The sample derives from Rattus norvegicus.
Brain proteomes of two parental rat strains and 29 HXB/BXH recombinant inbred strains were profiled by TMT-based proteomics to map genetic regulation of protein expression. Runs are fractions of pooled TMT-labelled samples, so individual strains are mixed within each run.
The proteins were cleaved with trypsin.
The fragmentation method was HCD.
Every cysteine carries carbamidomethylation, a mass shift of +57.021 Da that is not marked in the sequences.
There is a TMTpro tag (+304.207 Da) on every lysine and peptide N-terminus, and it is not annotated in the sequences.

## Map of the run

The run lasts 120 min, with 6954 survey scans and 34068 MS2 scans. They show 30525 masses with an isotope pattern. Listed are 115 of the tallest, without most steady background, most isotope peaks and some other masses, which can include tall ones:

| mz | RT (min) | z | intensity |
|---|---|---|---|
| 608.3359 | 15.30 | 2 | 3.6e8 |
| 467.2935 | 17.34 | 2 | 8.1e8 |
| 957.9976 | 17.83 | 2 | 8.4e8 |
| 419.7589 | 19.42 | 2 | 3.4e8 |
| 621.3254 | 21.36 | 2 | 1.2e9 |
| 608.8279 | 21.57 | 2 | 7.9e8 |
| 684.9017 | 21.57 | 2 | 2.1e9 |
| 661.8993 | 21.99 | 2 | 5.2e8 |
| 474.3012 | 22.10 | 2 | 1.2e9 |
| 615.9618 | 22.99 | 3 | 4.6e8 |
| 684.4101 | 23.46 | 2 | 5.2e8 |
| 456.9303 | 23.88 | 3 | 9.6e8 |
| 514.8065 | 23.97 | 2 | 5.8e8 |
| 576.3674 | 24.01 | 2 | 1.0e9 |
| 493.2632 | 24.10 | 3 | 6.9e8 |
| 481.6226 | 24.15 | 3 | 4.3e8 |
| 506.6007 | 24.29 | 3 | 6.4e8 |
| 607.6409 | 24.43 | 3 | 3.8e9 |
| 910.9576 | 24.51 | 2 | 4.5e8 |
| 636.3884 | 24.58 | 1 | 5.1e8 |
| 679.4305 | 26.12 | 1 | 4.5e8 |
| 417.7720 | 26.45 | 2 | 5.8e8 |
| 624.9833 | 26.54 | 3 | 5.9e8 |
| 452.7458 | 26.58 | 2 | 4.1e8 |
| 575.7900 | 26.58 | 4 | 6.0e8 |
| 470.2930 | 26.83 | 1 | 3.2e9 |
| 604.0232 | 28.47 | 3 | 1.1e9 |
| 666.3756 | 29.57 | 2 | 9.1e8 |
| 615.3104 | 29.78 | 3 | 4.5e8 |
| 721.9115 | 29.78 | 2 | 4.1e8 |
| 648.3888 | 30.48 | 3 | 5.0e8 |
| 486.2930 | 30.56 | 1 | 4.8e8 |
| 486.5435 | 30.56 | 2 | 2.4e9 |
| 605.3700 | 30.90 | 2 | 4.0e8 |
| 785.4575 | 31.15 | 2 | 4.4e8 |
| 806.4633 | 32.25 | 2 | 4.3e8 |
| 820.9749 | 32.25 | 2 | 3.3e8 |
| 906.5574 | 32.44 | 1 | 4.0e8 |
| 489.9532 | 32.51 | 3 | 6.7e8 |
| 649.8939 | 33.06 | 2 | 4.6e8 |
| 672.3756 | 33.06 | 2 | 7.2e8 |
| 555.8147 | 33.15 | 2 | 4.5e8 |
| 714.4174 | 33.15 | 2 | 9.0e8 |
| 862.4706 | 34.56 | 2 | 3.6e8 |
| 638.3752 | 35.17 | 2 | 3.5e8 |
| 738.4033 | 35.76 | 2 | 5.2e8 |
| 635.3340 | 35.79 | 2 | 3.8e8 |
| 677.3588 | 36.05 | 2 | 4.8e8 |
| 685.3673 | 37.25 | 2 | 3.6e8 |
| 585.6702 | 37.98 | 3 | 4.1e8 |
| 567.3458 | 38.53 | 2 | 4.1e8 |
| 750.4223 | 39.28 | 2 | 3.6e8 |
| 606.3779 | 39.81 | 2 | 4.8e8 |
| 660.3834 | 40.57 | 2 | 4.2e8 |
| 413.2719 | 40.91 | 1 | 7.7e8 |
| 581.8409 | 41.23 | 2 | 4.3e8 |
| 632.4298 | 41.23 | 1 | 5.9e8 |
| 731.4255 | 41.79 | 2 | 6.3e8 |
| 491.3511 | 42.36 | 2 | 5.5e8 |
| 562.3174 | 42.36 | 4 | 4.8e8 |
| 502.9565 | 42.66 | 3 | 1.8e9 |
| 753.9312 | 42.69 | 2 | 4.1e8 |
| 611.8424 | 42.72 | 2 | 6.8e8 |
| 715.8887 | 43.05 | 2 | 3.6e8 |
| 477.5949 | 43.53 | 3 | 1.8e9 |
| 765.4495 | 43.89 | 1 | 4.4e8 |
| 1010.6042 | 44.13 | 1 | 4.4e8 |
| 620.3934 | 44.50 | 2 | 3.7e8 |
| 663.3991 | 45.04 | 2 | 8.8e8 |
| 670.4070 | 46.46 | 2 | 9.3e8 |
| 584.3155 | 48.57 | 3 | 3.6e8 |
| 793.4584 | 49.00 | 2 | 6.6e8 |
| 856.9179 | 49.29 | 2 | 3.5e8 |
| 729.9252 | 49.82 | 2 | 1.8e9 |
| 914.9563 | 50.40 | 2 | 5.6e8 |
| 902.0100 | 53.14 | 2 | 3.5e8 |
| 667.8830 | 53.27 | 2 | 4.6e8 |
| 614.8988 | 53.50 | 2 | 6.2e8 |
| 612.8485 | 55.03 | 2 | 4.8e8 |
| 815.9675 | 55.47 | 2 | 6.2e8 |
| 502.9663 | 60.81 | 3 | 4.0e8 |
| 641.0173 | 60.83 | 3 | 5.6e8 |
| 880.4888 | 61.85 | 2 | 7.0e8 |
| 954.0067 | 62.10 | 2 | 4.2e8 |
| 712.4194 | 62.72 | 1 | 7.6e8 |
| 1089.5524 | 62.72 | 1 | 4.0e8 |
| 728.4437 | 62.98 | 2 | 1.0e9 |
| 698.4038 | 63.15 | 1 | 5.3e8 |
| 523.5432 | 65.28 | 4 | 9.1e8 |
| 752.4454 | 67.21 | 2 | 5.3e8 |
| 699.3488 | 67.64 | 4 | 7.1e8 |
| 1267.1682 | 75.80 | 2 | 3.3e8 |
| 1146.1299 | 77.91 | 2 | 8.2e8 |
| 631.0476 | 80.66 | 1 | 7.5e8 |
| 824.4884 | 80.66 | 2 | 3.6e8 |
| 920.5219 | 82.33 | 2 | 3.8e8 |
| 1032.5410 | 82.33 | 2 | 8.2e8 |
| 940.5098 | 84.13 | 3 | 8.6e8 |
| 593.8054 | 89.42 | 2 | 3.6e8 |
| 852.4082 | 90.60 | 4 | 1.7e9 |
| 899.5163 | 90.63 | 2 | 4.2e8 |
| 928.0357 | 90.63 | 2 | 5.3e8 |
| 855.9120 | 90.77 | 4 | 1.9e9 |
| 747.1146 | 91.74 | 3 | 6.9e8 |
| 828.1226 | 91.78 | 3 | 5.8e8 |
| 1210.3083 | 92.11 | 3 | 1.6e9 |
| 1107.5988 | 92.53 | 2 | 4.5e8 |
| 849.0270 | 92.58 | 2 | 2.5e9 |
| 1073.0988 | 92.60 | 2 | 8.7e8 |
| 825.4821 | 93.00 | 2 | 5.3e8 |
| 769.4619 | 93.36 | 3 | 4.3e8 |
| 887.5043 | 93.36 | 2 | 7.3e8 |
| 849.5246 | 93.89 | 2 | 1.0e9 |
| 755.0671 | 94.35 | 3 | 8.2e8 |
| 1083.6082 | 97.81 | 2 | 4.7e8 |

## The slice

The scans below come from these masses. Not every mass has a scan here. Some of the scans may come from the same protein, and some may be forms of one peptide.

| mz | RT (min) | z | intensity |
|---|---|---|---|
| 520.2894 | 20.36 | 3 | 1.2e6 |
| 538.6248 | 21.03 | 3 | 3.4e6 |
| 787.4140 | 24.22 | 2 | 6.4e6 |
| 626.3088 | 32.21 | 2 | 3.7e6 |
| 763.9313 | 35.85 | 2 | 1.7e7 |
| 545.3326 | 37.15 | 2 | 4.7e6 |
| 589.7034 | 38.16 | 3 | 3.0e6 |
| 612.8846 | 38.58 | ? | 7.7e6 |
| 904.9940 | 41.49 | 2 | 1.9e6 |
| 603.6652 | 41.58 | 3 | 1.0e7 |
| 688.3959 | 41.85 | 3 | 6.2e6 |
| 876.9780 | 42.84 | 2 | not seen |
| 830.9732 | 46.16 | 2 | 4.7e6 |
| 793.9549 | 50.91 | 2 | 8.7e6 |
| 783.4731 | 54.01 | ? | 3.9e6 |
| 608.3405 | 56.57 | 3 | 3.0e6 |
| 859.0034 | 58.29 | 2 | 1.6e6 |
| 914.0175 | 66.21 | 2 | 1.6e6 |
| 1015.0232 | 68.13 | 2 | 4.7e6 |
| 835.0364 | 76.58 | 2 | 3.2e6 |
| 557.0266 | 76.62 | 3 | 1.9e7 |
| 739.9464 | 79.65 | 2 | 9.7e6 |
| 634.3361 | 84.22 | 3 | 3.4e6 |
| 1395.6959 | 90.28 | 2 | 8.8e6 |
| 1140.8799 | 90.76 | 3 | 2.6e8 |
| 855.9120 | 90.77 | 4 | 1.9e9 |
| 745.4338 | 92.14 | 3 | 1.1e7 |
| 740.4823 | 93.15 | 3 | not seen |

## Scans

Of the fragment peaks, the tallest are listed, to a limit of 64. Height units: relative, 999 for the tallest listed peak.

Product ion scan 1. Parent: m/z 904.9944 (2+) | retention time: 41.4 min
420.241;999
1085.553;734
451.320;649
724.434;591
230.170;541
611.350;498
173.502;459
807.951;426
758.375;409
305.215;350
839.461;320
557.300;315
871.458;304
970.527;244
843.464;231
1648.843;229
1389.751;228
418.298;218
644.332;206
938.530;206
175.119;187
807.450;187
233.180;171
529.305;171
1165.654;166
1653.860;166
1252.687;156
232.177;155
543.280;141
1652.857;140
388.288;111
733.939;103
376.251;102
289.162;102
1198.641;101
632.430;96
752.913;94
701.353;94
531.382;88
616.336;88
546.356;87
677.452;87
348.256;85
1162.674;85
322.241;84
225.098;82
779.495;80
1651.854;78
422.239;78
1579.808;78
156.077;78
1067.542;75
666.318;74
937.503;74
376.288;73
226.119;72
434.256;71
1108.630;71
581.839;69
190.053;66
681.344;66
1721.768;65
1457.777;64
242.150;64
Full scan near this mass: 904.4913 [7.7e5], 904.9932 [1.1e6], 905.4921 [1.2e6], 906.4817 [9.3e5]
Annotated peaks: y1 +K (451.320), y2 +C (611.350), y3 +I (724.434), y4 +D (839.461), y5 +V (938.530), y7 +GI (1108.630), y8 +G (1165.654), y9 +S (1252.687), y10 +H (1389.751), b1 +D (420.241), b2 +H (557.300), b3 +S (644.332), b4 +G (701.353), b5 +G (758.375), b6 +I (871.458), b7 +V (970.527), b8 +D (1085.553), b8^2 (543.280), b9 +I (1198.641), b8-H2O (1067.542), a2 (529.305), a3 (616.336), a6 (843.464), int. HS (225.098), tag ion (305.215)
ID: DHSGGIVDICK (99%)

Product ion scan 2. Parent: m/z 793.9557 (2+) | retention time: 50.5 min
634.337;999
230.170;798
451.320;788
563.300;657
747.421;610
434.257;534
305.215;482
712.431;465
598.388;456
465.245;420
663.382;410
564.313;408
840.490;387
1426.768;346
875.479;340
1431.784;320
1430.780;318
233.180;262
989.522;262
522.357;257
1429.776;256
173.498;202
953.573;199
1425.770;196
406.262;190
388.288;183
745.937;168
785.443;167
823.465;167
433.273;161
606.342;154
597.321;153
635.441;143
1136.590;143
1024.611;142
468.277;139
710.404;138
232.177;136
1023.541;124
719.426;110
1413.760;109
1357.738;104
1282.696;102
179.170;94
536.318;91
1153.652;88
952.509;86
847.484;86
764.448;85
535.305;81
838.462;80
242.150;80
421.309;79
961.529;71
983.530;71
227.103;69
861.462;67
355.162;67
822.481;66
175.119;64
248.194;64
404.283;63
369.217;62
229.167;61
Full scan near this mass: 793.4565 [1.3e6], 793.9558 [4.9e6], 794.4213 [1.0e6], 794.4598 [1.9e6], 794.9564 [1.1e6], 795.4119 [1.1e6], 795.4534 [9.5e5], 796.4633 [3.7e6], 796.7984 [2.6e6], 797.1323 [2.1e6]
Annotated peaks: y1 +K (451.320), y2 +F (598.388), y3 +N (712.431), y4 +Q (840.490), y5 +I (953.573), y6 +A (1024.611), y7 +E (1153.652), b1 +E (434.257), b2 +E (563.300), b3 +A (634.337), b4 +I (747.421), b5 +Q (875.479), b6 +N (989.522), b7 +F (1136.590), y4-H2O (822.481), y4-NH3 (823.465), a1 (406.262), a2 (535.305), a3 (606.342), a4 (719.426), a5 (847.484), a6 (961.529), prec-NH3^2 (785.443), int. IQ (242.150), tag ion (305.215)
ID: EEAIQNFK (99%)

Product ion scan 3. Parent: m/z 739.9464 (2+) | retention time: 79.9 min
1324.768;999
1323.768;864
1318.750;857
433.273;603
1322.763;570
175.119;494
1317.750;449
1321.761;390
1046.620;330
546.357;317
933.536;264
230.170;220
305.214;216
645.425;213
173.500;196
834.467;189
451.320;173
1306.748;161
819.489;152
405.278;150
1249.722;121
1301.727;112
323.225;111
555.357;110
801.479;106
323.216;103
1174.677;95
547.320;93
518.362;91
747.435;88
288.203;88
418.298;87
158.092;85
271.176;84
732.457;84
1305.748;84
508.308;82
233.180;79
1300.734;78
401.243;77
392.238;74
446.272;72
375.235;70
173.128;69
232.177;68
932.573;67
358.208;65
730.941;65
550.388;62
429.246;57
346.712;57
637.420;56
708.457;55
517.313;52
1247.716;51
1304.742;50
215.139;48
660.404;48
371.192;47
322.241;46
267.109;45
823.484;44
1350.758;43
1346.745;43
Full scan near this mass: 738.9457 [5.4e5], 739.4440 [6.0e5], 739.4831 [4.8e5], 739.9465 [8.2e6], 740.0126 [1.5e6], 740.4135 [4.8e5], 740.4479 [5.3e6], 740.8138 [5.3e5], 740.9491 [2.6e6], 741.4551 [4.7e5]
Annotated peaks: y1 +R (175.119), y2 +L (288.203), y3 +S (375.235), y4 +A (446.272), y5 +T (547.320), y6 +I (660.404), y7 +S (747.435), y8 +S (834.467), y9 +V (933.536), y10 +I (1046.620), b1 +Q (433.273), b2 +I (546.357), b3 +V (645.425), b4 +S (732.457), b5 +S (819.489), b6 +I (932.573), y1-NH3 (158.092), y2-NH3 (271.176), y3-NH3 (358.208), y4-NH3 (429.246), b5-H2O (801.479), a1 (405.278), a2 (518.362), prec-H2O^2 (730.941), tag ion (305.214)
ID: QIVSSITASLR (99%)

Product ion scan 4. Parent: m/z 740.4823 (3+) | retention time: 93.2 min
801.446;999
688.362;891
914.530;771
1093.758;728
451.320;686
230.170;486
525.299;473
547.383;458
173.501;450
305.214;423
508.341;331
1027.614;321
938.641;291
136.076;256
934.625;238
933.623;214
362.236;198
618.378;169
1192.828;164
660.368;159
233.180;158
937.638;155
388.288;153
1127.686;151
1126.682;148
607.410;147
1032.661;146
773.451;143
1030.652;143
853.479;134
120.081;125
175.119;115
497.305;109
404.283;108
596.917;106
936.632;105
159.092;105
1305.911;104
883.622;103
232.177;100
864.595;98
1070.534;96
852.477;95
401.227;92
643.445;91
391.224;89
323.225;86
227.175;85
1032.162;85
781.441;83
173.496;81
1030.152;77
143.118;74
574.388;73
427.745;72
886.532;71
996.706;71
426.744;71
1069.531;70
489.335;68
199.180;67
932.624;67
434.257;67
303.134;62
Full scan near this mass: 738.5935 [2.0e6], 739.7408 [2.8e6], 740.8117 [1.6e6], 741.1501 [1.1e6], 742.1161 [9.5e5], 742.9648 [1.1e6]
Annotated peaks: y1 +K (451.320), y2 +K (883.622), y3 +L (996.706), y4 +P (1093.758), y4^2 (547.383), y5 +V (1192.828), y5^2 (596.917), y6 +I (1305.911), b1 +G (362.236), b2 +Y (525.299), b3 +Y (688.362), b4 +I (801.446), b5 +I (914.530), b6 +I (1027.614), b7 +V (1126.682), a2 (497.305), a3 (660.368), a4 (773.451), a5 (886.532), int. II-CO (199.180), int. II (227.175), int. PLK (643.445), Y immonium (136.076), tag ion (305.214), b7+i (1127.686)
ID: GYYIIIVPLKK (99%)

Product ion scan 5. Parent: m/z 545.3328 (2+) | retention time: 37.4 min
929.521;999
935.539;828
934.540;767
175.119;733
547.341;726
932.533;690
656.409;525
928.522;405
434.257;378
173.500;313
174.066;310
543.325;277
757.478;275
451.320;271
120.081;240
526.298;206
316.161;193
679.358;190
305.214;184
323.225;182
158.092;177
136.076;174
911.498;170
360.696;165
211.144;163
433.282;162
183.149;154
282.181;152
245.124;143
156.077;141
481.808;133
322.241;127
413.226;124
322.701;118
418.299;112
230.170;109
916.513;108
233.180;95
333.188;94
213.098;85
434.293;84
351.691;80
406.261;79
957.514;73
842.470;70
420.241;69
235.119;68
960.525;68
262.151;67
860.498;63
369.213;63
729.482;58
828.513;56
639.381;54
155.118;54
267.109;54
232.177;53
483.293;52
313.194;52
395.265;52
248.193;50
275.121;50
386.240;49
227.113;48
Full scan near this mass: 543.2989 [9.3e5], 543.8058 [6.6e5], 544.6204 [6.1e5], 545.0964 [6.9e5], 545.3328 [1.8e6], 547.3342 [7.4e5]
Annotated peaks: y1 +R (175.119), y2 +S (262.151), y3 +A (333.188), y5 +PL (543.325), y6 +L (656.409), b1 +E (434.257), b2 +L (547.341), b4 +PL (757.478), b5 +A (828.513), y1-NH3 (158.092), y2-NH3 (245.124), y3-NH3 (316.161), y5-NH3 (526.298), y6-NH3 (639.381), a1 (406.261), a4 (729.482), int. PLA (282.181), int. PLAS (369.213), int. LPLA (395.265), tag ion (305.214)
ID: ELPLASR (95%)

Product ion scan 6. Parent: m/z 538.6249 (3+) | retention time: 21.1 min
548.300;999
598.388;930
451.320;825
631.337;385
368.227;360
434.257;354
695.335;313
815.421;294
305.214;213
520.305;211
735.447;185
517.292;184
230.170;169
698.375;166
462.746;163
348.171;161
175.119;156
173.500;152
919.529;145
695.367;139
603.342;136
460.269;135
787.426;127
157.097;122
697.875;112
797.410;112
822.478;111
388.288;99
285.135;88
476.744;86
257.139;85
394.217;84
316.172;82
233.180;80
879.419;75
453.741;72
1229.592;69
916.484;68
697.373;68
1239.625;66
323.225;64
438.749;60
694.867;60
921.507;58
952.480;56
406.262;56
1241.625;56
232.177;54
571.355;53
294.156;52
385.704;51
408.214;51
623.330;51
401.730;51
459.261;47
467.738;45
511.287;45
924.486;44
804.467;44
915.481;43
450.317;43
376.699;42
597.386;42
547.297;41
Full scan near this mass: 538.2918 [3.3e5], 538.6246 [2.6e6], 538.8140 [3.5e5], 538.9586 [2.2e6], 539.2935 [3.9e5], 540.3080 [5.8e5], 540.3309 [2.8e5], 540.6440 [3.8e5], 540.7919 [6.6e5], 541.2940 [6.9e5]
Annotated peaks: y1 +K (451.320), y2 +F (598.388), y3 +H (735.447), y3^2 (368.227), y4 +S (822.478), y5 +P (919.529), y5^2 (460.269), b1 +E (434.257), b2 +N (548.300), b3 +M(ox) (695.335), b5 +PS (879.419), y4-H2O (804.467), b3-CH4SO (631.337), b5-CH4SO (815.421), b6-CH4SO (952.480), a1 (406.262), a2 (520.305), prec-CH4SO^3 (517.292), int. HF-CO (257.139), int. HF (285.135), tag ion (305.214)
ID: ENM(ox)PSHFK (99%)

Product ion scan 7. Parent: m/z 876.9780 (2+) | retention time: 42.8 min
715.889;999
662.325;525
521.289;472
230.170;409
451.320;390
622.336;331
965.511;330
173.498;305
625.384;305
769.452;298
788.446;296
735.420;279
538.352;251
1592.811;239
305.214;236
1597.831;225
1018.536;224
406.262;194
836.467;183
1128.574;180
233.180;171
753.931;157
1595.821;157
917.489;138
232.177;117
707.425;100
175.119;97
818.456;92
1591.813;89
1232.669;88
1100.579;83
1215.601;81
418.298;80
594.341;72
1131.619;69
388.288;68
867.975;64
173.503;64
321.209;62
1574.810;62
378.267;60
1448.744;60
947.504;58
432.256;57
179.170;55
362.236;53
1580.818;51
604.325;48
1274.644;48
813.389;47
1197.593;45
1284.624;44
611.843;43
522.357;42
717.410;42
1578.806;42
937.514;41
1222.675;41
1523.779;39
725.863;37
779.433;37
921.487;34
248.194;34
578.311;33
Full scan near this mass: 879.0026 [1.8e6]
Annotated peaks: y1 +K (451.320), y2 +S (538.352), y3 +S (625.384), y4 +Y (788.446), y5 +E (917.489), y6 +T (1018.536), y7 +L (1131.619), y8 +T (1232.669), b1 +T (406.262), b2 +D (521.289), b3 +T (622.336), b4 +L (735.420), b5 +T (836.467), b6 +E (965.511), b7 +Y (1128.574), b8 +S (1215.601), b3-H2O (604.325), b4-H2O (717.410), b5-H2O (818.456), b6-H2O (947.504), b8-H2O (1197.593), b9-H2O (1284.624), a1 (378.267), a3 (594.341), a4 (707.425), a6 (937.514), a7 (1100.579), prec-H2O^2 (867.975), tag ion (305.214)
ID: TDTLTEYSSK (99%)

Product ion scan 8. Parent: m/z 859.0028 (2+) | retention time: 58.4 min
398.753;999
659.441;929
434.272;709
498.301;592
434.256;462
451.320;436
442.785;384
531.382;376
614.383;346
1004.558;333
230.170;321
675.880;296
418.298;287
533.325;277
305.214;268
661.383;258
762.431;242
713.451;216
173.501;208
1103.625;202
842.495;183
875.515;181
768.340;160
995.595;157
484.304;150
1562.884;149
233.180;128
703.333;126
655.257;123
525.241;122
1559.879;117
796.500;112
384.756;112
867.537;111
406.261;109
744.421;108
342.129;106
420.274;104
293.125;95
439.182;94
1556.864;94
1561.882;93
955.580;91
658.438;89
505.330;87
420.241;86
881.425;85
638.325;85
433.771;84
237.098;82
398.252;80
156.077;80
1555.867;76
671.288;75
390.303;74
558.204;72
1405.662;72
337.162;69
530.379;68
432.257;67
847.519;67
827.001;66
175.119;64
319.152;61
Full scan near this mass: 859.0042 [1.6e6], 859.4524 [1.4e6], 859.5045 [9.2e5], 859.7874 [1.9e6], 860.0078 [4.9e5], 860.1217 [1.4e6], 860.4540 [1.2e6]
Annotated peaks: y1 +K (451.320), y2 +Y (614.383), y3 +V (713.451), y4 +E (842.495), y5 +I (955.580), b1 +E (434.256), b2 +V (533.325), b3 +Q (661.383), b4 +T (762.431), b5 +I (875.515), b6 +E (1004.558), b7 +V (1103.625), b4-H2O (744.421), a1 (406.261), a2 (505.330), a5 (847.519), tag ion (305.214)
ID: EVQTIEVYK (99%)

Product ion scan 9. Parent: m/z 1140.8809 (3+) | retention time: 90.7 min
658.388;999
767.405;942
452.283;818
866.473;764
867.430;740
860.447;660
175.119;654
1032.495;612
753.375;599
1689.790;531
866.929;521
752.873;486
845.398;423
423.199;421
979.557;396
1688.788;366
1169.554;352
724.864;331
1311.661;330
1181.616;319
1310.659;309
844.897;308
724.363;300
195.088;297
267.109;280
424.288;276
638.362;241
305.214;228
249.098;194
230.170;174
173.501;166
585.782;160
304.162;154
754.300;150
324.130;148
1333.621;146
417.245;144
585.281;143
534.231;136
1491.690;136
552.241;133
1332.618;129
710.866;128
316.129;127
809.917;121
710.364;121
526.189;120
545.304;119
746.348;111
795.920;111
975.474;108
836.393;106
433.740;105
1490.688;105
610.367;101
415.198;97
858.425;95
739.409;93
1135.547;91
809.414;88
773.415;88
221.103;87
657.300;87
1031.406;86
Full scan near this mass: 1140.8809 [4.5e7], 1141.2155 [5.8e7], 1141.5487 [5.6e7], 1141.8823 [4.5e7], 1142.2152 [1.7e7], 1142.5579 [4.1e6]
Annotated peaks: y1 +R (175.119), y2 +E (304.162), y3 +L (417.245), y4 +Q (545.304), y5 +L (658.388), y6 +D (773.415), y7 +S (860.447), y8 +D (975.474), y9 +G (1032.495), y10 +H (1169.554), y10^2 (585.281), y11 +Y (1332.618), y13 +GT (1490.688), y15 +PT (1688.788), y15^2 (844.897), b1 +F (452.283), b2 +W (638.362), b3 +E (767.405), b4 +V (866.473), b5 +I (979.557), b7 +SD (1181.616), b8 +E (1310.659), b9^2 +H (724.363), b10^2 +G (752.873), b11^2 +I (809.414), b12^2 +D (866.929), a1 (424.288), a2 (610.367), a3 (739.409), int. HG (195.088), int. EH-H2O (249.098), int. EH (267.109), int. WE (316.129), int. EHG (324.130), int. WEV (415.198), int. HGID (423.199), int. PTGTYH (657.300), tag ion (305.214), y10^2+i (585.782), b9^2+i (724.864), b10^2+i (753.375), b11^2+i (809.917), y15^2+i (845.398), b12^2+i (867.430), b8+i (1311.661), y11+i (1333.621), y13+i (1491.690), y15+i (1689.790)
ID: FWEVISDEHGIDPTGTYHGDSDLQLER (99%)

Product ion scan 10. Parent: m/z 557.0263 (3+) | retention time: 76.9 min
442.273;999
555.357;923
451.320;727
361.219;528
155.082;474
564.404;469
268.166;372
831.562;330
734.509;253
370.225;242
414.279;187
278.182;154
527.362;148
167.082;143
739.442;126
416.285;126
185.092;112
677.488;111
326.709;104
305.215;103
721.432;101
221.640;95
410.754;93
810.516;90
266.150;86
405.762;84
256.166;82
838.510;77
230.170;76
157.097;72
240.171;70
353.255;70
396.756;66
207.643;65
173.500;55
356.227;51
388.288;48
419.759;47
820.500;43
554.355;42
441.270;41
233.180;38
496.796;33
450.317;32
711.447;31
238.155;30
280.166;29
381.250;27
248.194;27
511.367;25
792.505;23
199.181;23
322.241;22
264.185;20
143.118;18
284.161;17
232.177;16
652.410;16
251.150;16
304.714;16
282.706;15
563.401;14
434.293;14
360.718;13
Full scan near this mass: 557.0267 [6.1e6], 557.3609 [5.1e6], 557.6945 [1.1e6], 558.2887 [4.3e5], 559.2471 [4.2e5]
Annotated peaks: y1 +K (451.320), y2 +L (564.404), y2^2 (282.706), y3 +L (677.488), y4 +G (734.509), y5 +P (831.562), y5^2 (416.285), b1 +H (442.273), b1^2 (221.640), b2 +L (555.357), b2^2 (278.182), b3 +P (652.410), b3^2 (326.709), b4 +S (739.442), b4^2 (370.225), b5 +V (838.510), b5^2 (419.759), b7^2 +PG (496.796), y1-NH3 (434.293), b4-H2O (721.432), b4-H2O^2 (361.219), b5-H2O (820.500), b5-H2O^2 (410.754), a1 (414.279), a2 (527.362), a4 (711.447), a5 (810.516), int. PG (155.082), int. PS-CO (157.097), int. PS-H2O (167.082), int. PS (185.092), int. PSV-H2O (266.150), int. PGL (268.166), int. PSV (284.161), int. PGLL (381.250), tag ion (305.215)
ID: HLPSVPGLLK (99%)

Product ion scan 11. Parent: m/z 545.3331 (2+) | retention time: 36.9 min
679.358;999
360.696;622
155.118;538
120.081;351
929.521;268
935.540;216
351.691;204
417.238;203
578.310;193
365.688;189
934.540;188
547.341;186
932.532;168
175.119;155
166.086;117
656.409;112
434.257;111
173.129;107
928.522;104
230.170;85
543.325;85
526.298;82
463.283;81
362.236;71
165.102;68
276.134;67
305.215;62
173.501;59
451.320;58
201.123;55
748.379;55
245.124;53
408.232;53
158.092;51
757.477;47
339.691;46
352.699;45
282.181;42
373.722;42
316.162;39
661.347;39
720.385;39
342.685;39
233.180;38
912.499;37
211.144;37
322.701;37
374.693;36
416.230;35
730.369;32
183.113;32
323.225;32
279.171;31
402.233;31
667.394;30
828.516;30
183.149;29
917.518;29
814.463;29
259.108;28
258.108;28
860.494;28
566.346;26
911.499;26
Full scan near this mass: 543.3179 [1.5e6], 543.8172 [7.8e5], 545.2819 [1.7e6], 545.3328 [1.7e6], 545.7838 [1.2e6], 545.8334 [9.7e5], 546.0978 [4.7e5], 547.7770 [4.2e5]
Same precursor as scan 5. The peaks in common include that scan's b1, b2, b4, b5, y1, y5 and y6.
Annotated peaks: y1 +R (175.119), y5 (543.325), y6 +L (656.409), b1 +E (434.257), b2 +L (547.341), b4 +PL (757.477), b5 +A (828.516), y1-NH3 (158.092), y2-NH3 (245.124), y3-NH3 (316.162), y5-NH3 (526.298), tag ion (305.215)
ID: ELPLASR (90%)

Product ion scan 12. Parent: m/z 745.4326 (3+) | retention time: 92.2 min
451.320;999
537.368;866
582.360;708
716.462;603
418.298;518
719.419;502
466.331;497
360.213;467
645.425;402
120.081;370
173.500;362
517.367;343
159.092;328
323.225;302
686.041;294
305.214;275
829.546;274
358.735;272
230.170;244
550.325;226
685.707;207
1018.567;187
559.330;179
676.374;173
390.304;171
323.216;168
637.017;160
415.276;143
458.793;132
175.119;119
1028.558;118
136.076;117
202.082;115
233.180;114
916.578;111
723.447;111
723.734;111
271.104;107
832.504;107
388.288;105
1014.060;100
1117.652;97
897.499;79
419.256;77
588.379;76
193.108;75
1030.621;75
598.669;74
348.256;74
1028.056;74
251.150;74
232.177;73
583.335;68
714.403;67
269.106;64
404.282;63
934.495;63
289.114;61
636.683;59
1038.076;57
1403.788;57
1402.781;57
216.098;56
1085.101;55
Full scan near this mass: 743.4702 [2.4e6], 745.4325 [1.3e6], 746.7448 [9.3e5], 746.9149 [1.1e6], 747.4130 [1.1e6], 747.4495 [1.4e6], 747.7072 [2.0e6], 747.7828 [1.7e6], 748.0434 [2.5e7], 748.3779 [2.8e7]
Annotated peaks: y1 +K (451.320), y2 +M (582.360), y3 +H (719.419), y3^2 (360.213), y4 +I (832.504), y6 +GE (1018.567), b1 +I (418.298), b2 +V (517.367), b3 +Q (645.425), b4 +A (716.462), b5 +L (829.546), b6 +S (916.578), b7 +N (1030.621), b8 +S (1117.652), b11 +VGE (1402.781), a1 (390.304), int. SN (202.082), int. IH (251.150), int. HM (269.106), int. SNS-H2O (271.104), int. SNS (289.114), tag ion (305.214), b11+i (1403.788)
ID: IVQALSNSVGEIHMK (99%)

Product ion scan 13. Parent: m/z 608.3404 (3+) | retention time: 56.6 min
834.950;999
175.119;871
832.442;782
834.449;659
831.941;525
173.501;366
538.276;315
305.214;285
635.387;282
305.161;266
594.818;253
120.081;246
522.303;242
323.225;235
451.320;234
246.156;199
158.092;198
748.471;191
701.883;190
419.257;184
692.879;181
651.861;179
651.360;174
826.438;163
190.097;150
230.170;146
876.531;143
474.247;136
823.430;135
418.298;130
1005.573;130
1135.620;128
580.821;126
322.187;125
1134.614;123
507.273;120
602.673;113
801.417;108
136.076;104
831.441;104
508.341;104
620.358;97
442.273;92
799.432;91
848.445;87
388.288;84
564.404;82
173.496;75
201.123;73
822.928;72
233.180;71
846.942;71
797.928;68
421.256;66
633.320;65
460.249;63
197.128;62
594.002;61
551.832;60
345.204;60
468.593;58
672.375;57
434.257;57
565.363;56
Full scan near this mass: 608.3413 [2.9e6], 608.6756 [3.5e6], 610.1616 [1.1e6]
Annotated peaks: y1 +R (175.119), y2 +F (322.187), y3 +V (421.256), y4 +T (522.303), y5 +I (635.387), y6 +I (748.471), y7 +Q (876.531), y8 +E (1005.573), y9 +E (1134.614), b1 +N (419.257), b3^2 +NR (345.204), b5^2 +EE (474.247), b6^2 +Q (538.276), b7^2 +I (594.818), b8^2 +I (651.360), b9^2 +T (701.883), y1-NH3 (158.092), y2-NH3 (305.161), b3-NH3 (672.375), b4-NH3 (801.417), b9-H2O^2 (692.879), F immonium (120.081), tag ion (305.214), b8^2+i (651.861), y9+i (1135.620)
ID: NNREEQIITVFR (99%)

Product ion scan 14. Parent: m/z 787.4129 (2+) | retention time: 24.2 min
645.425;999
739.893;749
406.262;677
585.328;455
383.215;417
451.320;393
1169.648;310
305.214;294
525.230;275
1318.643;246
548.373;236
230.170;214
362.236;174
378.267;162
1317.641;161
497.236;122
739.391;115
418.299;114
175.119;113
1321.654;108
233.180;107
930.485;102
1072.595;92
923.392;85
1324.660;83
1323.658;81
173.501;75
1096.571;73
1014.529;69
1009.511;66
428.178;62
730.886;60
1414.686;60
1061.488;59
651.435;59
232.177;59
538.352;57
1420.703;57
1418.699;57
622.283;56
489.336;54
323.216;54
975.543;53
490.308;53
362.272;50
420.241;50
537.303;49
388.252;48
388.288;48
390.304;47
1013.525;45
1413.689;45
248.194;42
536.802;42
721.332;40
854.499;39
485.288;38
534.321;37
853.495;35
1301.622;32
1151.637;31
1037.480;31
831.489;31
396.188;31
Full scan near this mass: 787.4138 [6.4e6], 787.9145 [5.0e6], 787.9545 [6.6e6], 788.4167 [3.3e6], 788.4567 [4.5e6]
Annotated peaks: y1 +K (451.320), y2 +S (538.352), y3 +L (651.435), y5 +SD (853.495), b1 +D (420.241), b4 +GED (721.332), b6 +SD (923.392), tag ion (305.214)
ID: DGEDSDLSK (90%)
Looks chimeric with: TPPGSGEPPK [z=2] - y2 (548.373), y3 (645.425), y5 (831.489), b7 (930.485), y7 (975.543), y8 (1072.595), y9 (1169.648)

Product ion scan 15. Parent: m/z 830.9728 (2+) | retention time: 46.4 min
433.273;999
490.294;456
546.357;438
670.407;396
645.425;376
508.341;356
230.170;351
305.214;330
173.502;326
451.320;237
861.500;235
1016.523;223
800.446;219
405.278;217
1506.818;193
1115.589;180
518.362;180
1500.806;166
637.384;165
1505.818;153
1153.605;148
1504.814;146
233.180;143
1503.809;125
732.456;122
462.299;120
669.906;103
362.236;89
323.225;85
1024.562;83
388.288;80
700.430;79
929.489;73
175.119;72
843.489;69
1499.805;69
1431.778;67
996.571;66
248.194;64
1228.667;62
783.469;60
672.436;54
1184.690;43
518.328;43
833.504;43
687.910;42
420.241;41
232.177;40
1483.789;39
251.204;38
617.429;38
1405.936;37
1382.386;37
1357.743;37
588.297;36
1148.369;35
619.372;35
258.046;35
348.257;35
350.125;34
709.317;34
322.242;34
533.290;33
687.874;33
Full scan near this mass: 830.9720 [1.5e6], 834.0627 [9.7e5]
Annotated peaks: y1 +K (451.320), y2 +G (508.341), y3 +E (637.384), y4 +Y (800.446), y5 +E (929.489), y6 +S (1016.523), y7 +V (1115.589), y8 +I (1228.667), b1 +Q (433.273), b2 +I (546.357), b3 +V (645.425), b4 +S (732.456), b5 +E (861.500), b6 +Y (1024.562), b7 +E (1153.605), y3-H2O (619.372), b5-H2O (843.489), a1 (405.278), a2 (518.362), a3 (617.429), a5 (833.504), a6 (996.571), tag ion (305.214)
ID: QIVSEYEGK (99%)

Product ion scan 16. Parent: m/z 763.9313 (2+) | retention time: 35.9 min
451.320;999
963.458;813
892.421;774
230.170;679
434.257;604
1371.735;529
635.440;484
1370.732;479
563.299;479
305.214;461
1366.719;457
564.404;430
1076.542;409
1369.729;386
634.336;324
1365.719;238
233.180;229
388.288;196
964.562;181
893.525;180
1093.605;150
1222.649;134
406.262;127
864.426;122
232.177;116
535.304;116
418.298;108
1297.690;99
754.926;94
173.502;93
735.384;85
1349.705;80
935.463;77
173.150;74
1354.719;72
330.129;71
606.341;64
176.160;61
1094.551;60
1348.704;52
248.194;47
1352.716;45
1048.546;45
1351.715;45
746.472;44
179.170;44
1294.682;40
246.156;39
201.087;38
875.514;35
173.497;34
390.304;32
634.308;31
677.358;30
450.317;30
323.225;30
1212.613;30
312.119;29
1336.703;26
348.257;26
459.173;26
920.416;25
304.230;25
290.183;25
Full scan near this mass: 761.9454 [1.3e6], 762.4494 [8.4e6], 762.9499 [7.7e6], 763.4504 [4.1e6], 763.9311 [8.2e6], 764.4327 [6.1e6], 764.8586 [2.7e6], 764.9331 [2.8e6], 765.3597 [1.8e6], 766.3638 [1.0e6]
Annotated peaks: y1 +K (451.320), y2 +L (564.404), y3 +A (635.440), y5 +EE (893.525), y6 +A (964.562), y7 +E (1093.605), b1 +E (434.257), b2 +E (563.299), b3 +A (634.336), b5 +EE (892.421), b6 +A (963.458), b7 +L (1076.542), y4-H2O (746.472), y5-H2O (875.514), a1 (406.262), a2 (535.304), a3 (606.341), a5 (864.426), a6 (935.463), a7 (1048.546), prec-H2O^2 (754.926), int. EA (201.087), int. EAE-H2O (312.119), int. EAE (330.129), int. EAEE (459.173), tag ion (305.214)
ID: EEAEEALK (95%)

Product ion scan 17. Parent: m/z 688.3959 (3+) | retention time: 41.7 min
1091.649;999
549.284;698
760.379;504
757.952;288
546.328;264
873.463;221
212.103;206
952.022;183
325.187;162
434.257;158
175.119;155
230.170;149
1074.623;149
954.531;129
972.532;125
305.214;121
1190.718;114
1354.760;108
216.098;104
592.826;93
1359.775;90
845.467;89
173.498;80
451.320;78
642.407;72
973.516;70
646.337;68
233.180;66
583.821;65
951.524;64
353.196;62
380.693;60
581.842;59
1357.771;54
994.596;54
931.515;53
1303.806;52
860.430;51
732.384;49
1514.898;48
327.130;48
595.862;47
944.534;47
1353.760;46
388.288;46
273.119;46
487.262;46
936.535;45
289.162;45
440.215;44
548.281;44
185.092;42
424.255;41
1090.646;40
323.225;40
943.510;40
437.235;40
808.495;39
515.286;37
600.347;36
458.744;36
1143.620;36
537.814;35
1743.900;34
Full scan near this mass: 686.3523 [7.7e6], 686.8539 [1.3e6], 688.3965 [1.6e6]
Annotated peaks: y1 +R (175.119), y4 +SNK (808.495), y6 +SV (994.596), y7 +P (1091.649), y7^2 (546.328), y8 +V (1190.718), y8^2 (595.862), y9 +L (1303.806), y11 +PN (1514.898), y11^2 (757.952), b1 +E (434.257), b2 +D (549.284), b3 +P (646.337), b4 +N (760.379), b5 +L (873.463), b6 +V (972.532), y7-NH3 (1074.623), y7-NH3^2 (537.814), a4 (732.384), a5 (845.467), a6 (944.534), int. PS (185.092), int. PN (212.103), int. PNL (325.187), int. DPN (327.130), int. PNLV (424.255), int. DPNL (440.215), tag ion (305.214)
ID: EDPNLVPSVSNKR (99%)

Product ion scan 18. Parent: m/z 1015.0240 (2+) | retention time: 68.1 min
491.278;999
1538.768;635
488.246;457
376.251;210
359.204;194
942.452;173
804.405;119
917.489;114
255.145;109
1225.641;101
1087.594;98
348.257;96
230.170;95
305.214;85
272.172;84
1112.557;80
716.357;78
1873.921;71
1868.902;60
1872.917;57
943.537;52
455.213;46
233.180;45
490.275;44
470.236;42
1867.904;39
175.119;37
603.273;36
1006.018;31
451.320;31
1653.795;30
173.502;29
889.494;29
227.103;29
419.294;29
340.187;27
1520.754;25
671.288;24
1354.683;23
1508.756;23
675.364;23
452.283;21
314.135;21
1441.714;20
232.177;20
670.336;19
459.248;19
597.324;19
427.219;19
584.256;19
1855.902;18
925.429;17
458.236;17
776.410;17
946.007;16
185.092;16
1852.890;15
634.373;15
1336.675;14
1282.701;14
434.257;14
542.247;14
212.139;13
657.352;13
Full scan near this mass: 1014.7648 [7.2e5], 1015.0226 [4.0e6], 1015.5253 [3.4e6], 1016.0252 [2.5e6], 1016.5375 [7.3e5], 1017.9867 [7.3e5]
Annotated peaks: y1 +R (175.119), y2 +P (272.172), y3 +S (359.204), y4 +E (488.246), y5 +D (603.273), y6 +L (716.357), y8 +PE (942.452), y10 +VA (1112.557), y11 +L (1225.641), y12 +E (1354.683), y13 +S (1441.714), y14 +P (1538.768), y15 +D (1653.795), b1 +A (376.251), b2 +D (491.278), b4 +PS (675.364), b5 +E (804.405), b6 +L (917.489), b8 +VA (1087.594), y2-NH3 (255.145), y4-H2O (470.236), y8-NH3 (925.429), y12-H2O (1336.675), y14-H2O (1520.754), b4-H2O (657.352), a1 (348.257), a5 (776.410), a6 (889.494), prec-H2O^2 (1006.018), int. PS (185.092), int. PE (227.103), int. PSE (314.135), int. PEL (340.187), int. PSEL (427.219), int. PELD (455.213), int. PELDE (584.256), int. PSELVA (597.324), int. PELDES (671.288), tag ion (305.214)
ID: ADPSELVAPELDESPR (99%)

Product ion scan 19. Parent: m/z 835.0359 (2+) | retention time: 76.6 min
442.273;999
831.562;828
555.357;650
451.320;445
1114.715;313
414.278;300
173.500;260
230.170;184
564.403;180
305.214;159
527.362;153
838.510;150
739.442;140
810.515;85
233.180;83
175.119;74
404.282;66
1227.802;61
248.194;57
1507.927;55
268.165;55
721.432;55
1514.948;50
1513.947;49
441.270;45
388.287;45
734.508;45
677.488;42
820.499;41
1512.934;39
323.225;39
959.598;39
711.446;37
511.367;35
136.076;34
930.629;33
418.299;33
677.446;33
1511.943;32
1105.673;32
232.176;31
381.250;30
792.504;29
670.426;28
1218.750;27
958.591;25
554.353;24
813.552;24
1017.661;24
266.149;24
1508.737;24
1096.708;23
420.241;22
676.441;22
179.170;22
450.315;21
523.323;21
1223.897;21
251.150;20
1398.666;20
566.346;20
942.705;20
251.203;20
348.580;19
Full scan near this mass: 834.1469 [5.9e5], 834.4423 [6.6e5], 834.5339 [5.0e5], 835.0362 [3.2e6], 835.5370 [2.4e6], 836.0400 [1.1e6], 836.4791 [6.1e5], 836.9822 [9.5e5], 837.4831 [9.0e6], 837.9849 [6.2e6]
Same neutral mass as scan 10, at another charge and at about the same time. The peaks in common include that scan's b2, b4, b5, y1, y2, y3, y4 and y5.
Annotated peaks: y1 +K (451.320), y2 +L (564.403), y3 +L (677.488), y4 +G (734.508), y5 +P (831.562), y6 +V (930.629), y7 +S (1017.661), y8 +P (1114.715), y9 +L (1227.802), b1 +H (442.273), b2 +L (555.357), b4 +PS (739.442), b5 +V (838.510), b8 +PGL (1105.673), b9 +L (1218.750), y8-H2O (1096.708), b4-H2O (721.432), b5-H2O (820.499), a1 (414.278), a2 (527.362), a4 (711.446), a5 (810.515), int. PGL (268.165), int. PGLL (381.250), tag ion (305.214)
ID: HLPSVPGLLK (99%)

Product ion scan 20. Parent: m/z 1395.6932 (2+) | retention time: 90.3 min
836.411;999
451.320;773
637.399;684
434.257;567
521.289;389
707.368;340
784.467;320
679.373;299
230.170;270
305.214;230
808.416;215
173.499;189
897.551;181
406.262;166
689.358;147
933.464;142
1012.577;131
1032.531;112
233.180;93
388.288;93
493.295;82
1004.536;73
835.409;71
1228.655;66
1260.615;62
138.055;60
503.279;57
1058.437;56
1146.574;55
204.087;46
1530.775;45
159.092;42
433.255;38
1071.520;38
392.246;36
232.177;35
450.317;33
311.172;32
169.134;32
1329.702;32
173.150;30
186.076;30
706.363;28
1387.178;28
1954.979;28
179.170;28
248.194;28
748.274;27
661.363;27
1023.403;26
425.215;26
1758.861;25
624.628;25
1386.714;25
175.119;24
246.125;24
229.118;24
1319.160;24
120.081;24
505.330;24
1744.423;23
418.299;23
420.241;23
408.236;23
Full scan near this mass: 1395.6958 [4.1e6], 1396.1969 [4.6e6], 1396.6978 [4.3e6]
Annotated peaks: y1 +K (451.320), y2 +W (637.399), y3 +F (784.467), y4 +L (897.551), y5 +D (1012.577), y7 +SE (1228.655), y8 +T (1329.702), y9 +G (1386.714), y11 +GS (1530.775), y13 +NN (1758.861), y15 +PV (1954.979), b1 +E (434.257), b2 +S (521.289), b3 +W (707.368), b4 +E (836.411), b5 +P (933.464), b6 +V (1032.531), b7 +N (1146.574), b8 +N (1260.615), b2-H2O (503.279), b3-H2O (689.358), a1 (406.262), a2 (493.295), a3 (679.373), a4 (808.416), a6 (1004.536), prec-NH3^2 (1387.178), int. DL (229.118), int. PVN (311.172), int. PVNN (425.215), F immonium (120.081), W immonium (159.092), tag ion (305.214)
ID: ESWEPVNNGSGTSEDLFWK (99%)

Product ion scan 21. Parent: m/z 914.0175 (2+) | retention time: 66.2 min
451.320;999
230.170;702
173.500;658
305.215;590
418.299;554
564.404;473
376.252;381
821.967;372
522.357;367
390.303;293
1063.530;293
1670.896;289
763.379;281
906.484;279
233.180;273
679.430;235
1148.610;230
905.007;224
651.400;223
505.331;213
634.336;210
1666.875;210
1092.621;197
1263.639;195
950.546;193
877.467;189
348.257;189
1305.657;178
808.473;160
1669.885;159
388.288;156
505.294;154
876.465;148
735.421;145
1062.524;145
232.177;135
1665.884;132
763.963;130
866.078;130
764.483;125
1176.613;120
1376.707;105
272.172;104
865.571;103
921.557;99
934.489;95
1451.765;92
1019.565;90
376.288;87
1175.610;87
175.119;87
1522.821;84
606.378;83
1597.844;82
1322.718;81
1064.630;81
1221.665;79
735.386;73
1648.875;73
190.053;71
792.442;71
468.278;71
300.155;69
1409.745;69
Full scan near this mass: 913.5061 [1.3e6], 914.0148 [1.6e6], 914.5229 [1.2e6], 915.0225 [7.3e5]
Annotated peaks: y1 +K (451.320), y2 +L (564.404), y3 +D (679.430), y4 +E (808.473), y5 +L (921.557), y7 +GN (1092.621), y8 +E (1221.665), y9 +T (1322.718), y10 +S (1409.745), b1 +L (418.299), b2 +S (505.331), b3 +T (606.378), b4 +E (735.421), b5 +G (792.442), b6 +N (906.484), b7 +L (1019.565), b8 +E (1148.610), b9 +D (1263.639), a1 (390.303), tag ion (305.215)
ID: LSTEGNLEDLK (99%)
Looks chimeric with: AEEELGELEAK [z=2] - b2 (505.294), y2 (522.357), b3 (634.336), y3 (651.400), b4 (763.379), y4 (764.483), b5 (876.465), y6 (950.546), b7 (1062.524), b8 (1175.610)

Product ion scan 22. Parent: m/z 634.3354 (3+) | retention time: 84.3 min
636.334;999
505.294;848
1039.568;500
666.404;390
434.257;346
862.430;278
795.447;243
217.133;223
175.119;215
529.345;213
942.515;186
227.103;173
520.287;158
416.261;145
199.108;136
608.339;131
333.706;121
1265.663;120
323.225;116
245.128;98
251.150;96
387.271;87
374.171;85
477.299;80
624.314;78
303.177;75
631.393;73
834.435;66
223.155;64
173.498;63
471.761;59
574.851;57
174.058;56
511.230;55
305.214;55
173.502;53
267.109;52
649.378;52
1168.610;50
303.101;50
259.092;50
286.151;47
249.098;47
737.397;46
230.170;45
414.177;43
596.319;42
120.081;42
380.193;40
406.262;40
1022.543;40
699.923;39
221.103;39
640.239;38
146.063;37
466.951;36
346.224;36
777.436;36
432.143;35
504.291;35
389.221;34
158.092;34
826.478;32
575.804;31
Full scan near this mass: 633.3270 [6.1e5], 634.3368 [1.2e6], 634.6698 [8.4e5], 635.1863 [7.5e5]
Annotated peaks: y1 +R (175.119), y2 +Q (303.177), y3 +L (416.261), y4 +L (529.345), y5 +H (666.404), y5^2 (333.706), y6 +E (795.447), y7 +F (942.515), y7^2 (471.761), y8 +P (1039.568), y8^2 (520.287), y9 +E (1168.610), y10 +P (1265.663), b1 +E (434.257), b2 +A (505.294), b3 +M (636.334), b5 +PE (862.430), y1-NH3 (158.092), y2-NH3 (286.151), y5-NH3 (649.378), y6-H2O (777.436), y6-H2O^2 (389.221), y8-NH3 (1022.543), y9-H2O^2 (575.804), a1 (406.262), a2 (477.299), a3 (608.339), a5 (834.435), int. PE-CO (199.108), int. PF-CO (217.133), int. HL-CO (223.155), int. PE (227.103), int. PF (245.128), int. EH-H2O (249.098), int. HL (251.150), int. EH (267.109), int. EPF (374.171), int. EHL (380.193), int. FEH (414.177), int. PFEH (511.230), int. PFEHL (624.314), int. PFEHLL (737.397), F immonium (120.081), tag ion (305.214)
ID: EAMPEPFEHLLQR (99%)

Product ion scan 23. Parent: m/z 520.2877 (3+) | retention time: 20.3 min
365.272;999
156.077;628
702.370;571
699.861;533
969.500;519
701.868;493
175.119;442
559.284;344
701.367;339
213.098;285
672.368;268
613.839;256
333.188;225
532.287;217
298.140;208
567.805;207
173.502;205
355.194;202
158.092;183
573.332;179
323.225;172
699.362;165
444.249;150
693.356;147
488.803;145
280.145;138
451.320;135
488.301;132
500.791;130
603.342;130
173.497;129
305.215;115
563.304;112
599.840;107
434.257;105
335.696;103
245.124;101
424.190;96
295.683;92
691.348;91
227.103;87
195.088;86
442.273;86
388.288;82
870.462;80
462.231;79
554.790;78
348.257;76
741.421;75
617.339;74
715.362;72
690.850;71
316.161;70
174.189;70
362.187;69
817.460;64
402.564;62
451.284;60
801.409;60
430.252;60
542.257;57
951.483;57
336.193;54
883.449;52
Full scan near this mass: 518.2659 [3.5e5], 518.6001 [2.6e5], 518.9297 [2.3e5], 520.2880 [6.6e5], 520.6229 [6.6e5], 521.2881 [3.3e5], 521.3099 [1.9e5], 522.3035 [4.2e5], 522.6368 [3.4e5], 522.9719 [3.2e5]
Annotated peaks: y1 +R (175.119), y3 +AS (333.188), y4 +E (462.231), y5 +P (559.284), y5^2 (280.145), y6 +L (672.368), y7 +E (801.409), y9 +PA (969.500), y10^2 +R (563.304), b1 +E (434.257), b2^2 +R (295.683), b5^2 +PAE (444.249), b6^2 +L (500.791), b8^2 +PE (613.839), y1-NH3 (158.092), y2-NH3 (245.124), y3-NH3 (316.161), y5-NH3 (542.257), y9-H2O (951.483), y10-NH3^2 (554.790), b2-NH3 (573.332), b3-NH3^2 (335.696), b4-NH3 (741.421), b5-NH3 (870.462), int. PAE (298.140), tag ion (305.215)
ID: ERPAELPEASR (99%)

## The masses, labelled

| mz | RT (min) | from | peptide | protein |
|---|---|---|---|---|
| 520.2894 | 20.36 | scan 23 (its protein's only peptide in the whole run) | ERPAELPEASR | Riox1 (rests on one peptide) |
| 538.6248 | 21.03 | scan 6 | ENM(ox)PSHFK | Pip4k2a |
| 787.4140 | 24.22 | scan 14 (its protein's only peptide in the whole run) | DGEDSDLSK | Micall1 (rests on one peptide) |
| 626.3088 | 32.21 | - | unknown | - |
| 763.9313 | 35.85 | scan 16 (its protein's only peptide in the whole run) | EEAEEALK | Srrt (rests on one peptide) |
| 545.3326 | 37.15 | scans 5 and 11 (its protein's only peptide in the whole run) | ELPLASR | Supv3l1 (rests on one peptide) |
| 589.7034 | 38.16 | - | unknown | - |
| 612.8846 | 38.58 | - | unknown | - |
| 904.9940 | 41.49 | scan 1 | DHSGGIVDICK | Lactb2 |
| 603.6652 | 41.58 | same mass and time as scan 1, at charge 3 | DHSGGIVDICK | Lactb2 |
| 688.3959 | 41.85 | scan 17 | EDPNLVPSVSNKR | Cox5b |
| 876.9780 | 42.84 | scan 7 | TDTLTEYSSK | Adgrl3 |
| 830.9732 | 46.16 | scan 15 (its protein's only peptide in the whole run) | QIVSEYEGK | Ccdc93 (rests on one peptide) |
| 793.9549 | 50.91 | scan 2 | EEAIQNFK | Tcerg1 |
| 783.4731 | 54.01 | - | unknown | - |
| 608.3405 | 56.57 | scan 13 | NNREEQIITVFR | Lactb2 |
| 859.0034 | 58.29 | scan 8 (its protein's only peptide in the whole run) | EVQTIEVYK | Thoc6 (rests on one peptide) |
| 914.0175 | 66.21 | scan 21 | LSTEGNLEDLK | Adgrl3 |
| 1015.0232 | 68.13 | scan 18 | ADPSELVAPELDESPR | Micu3 |
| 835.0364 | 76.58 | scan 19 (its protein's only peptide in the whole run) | HLPSVPGLLK | Maob (rests on one peptide) |
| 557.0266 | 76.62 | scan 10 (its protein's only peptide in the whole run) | HLPSVPGLLK | Maob (rests on one peptide) |
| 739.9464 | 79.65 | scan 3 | QIVSSITASLR | Tuba1a (or a close relative) |
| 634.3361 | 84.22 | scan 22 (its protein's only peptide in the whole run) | EAMPEPFEHLLQR | Tac1 (rests on one peptide) |
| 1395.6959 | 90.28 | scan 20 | ESWEPVNNGSGTSEDLFWK | Cadps |
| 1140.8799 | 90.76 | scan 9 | FWEVISDEHGIDPTGTYHGDSDLQLER | Tubb4b |
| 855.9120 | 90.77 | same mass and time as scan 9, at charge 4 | FWEVISDEHGIDPTGTYHGDSDLQLER | Tubb4b |
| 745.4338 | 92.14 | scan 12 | IVQALSNSVGEIHMK | Apba2 |
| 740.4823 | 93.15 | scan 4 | GYYIIIVPLKK | Ptprd |

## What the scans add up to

- Scans 1 and 13: 2 peptides of Endoribonuclease LACTB2 (Lactb2, Q561R9). These scans cover residues 81-91 and 218-229 of its 288 residues.
- Scans 7 and 21: 2 peptides of Adhesion G protein-coupled receptor L3 (Adgrl3, Q9Z173). These scans cover residues 247-256 and 771-781 of its 1550 residues.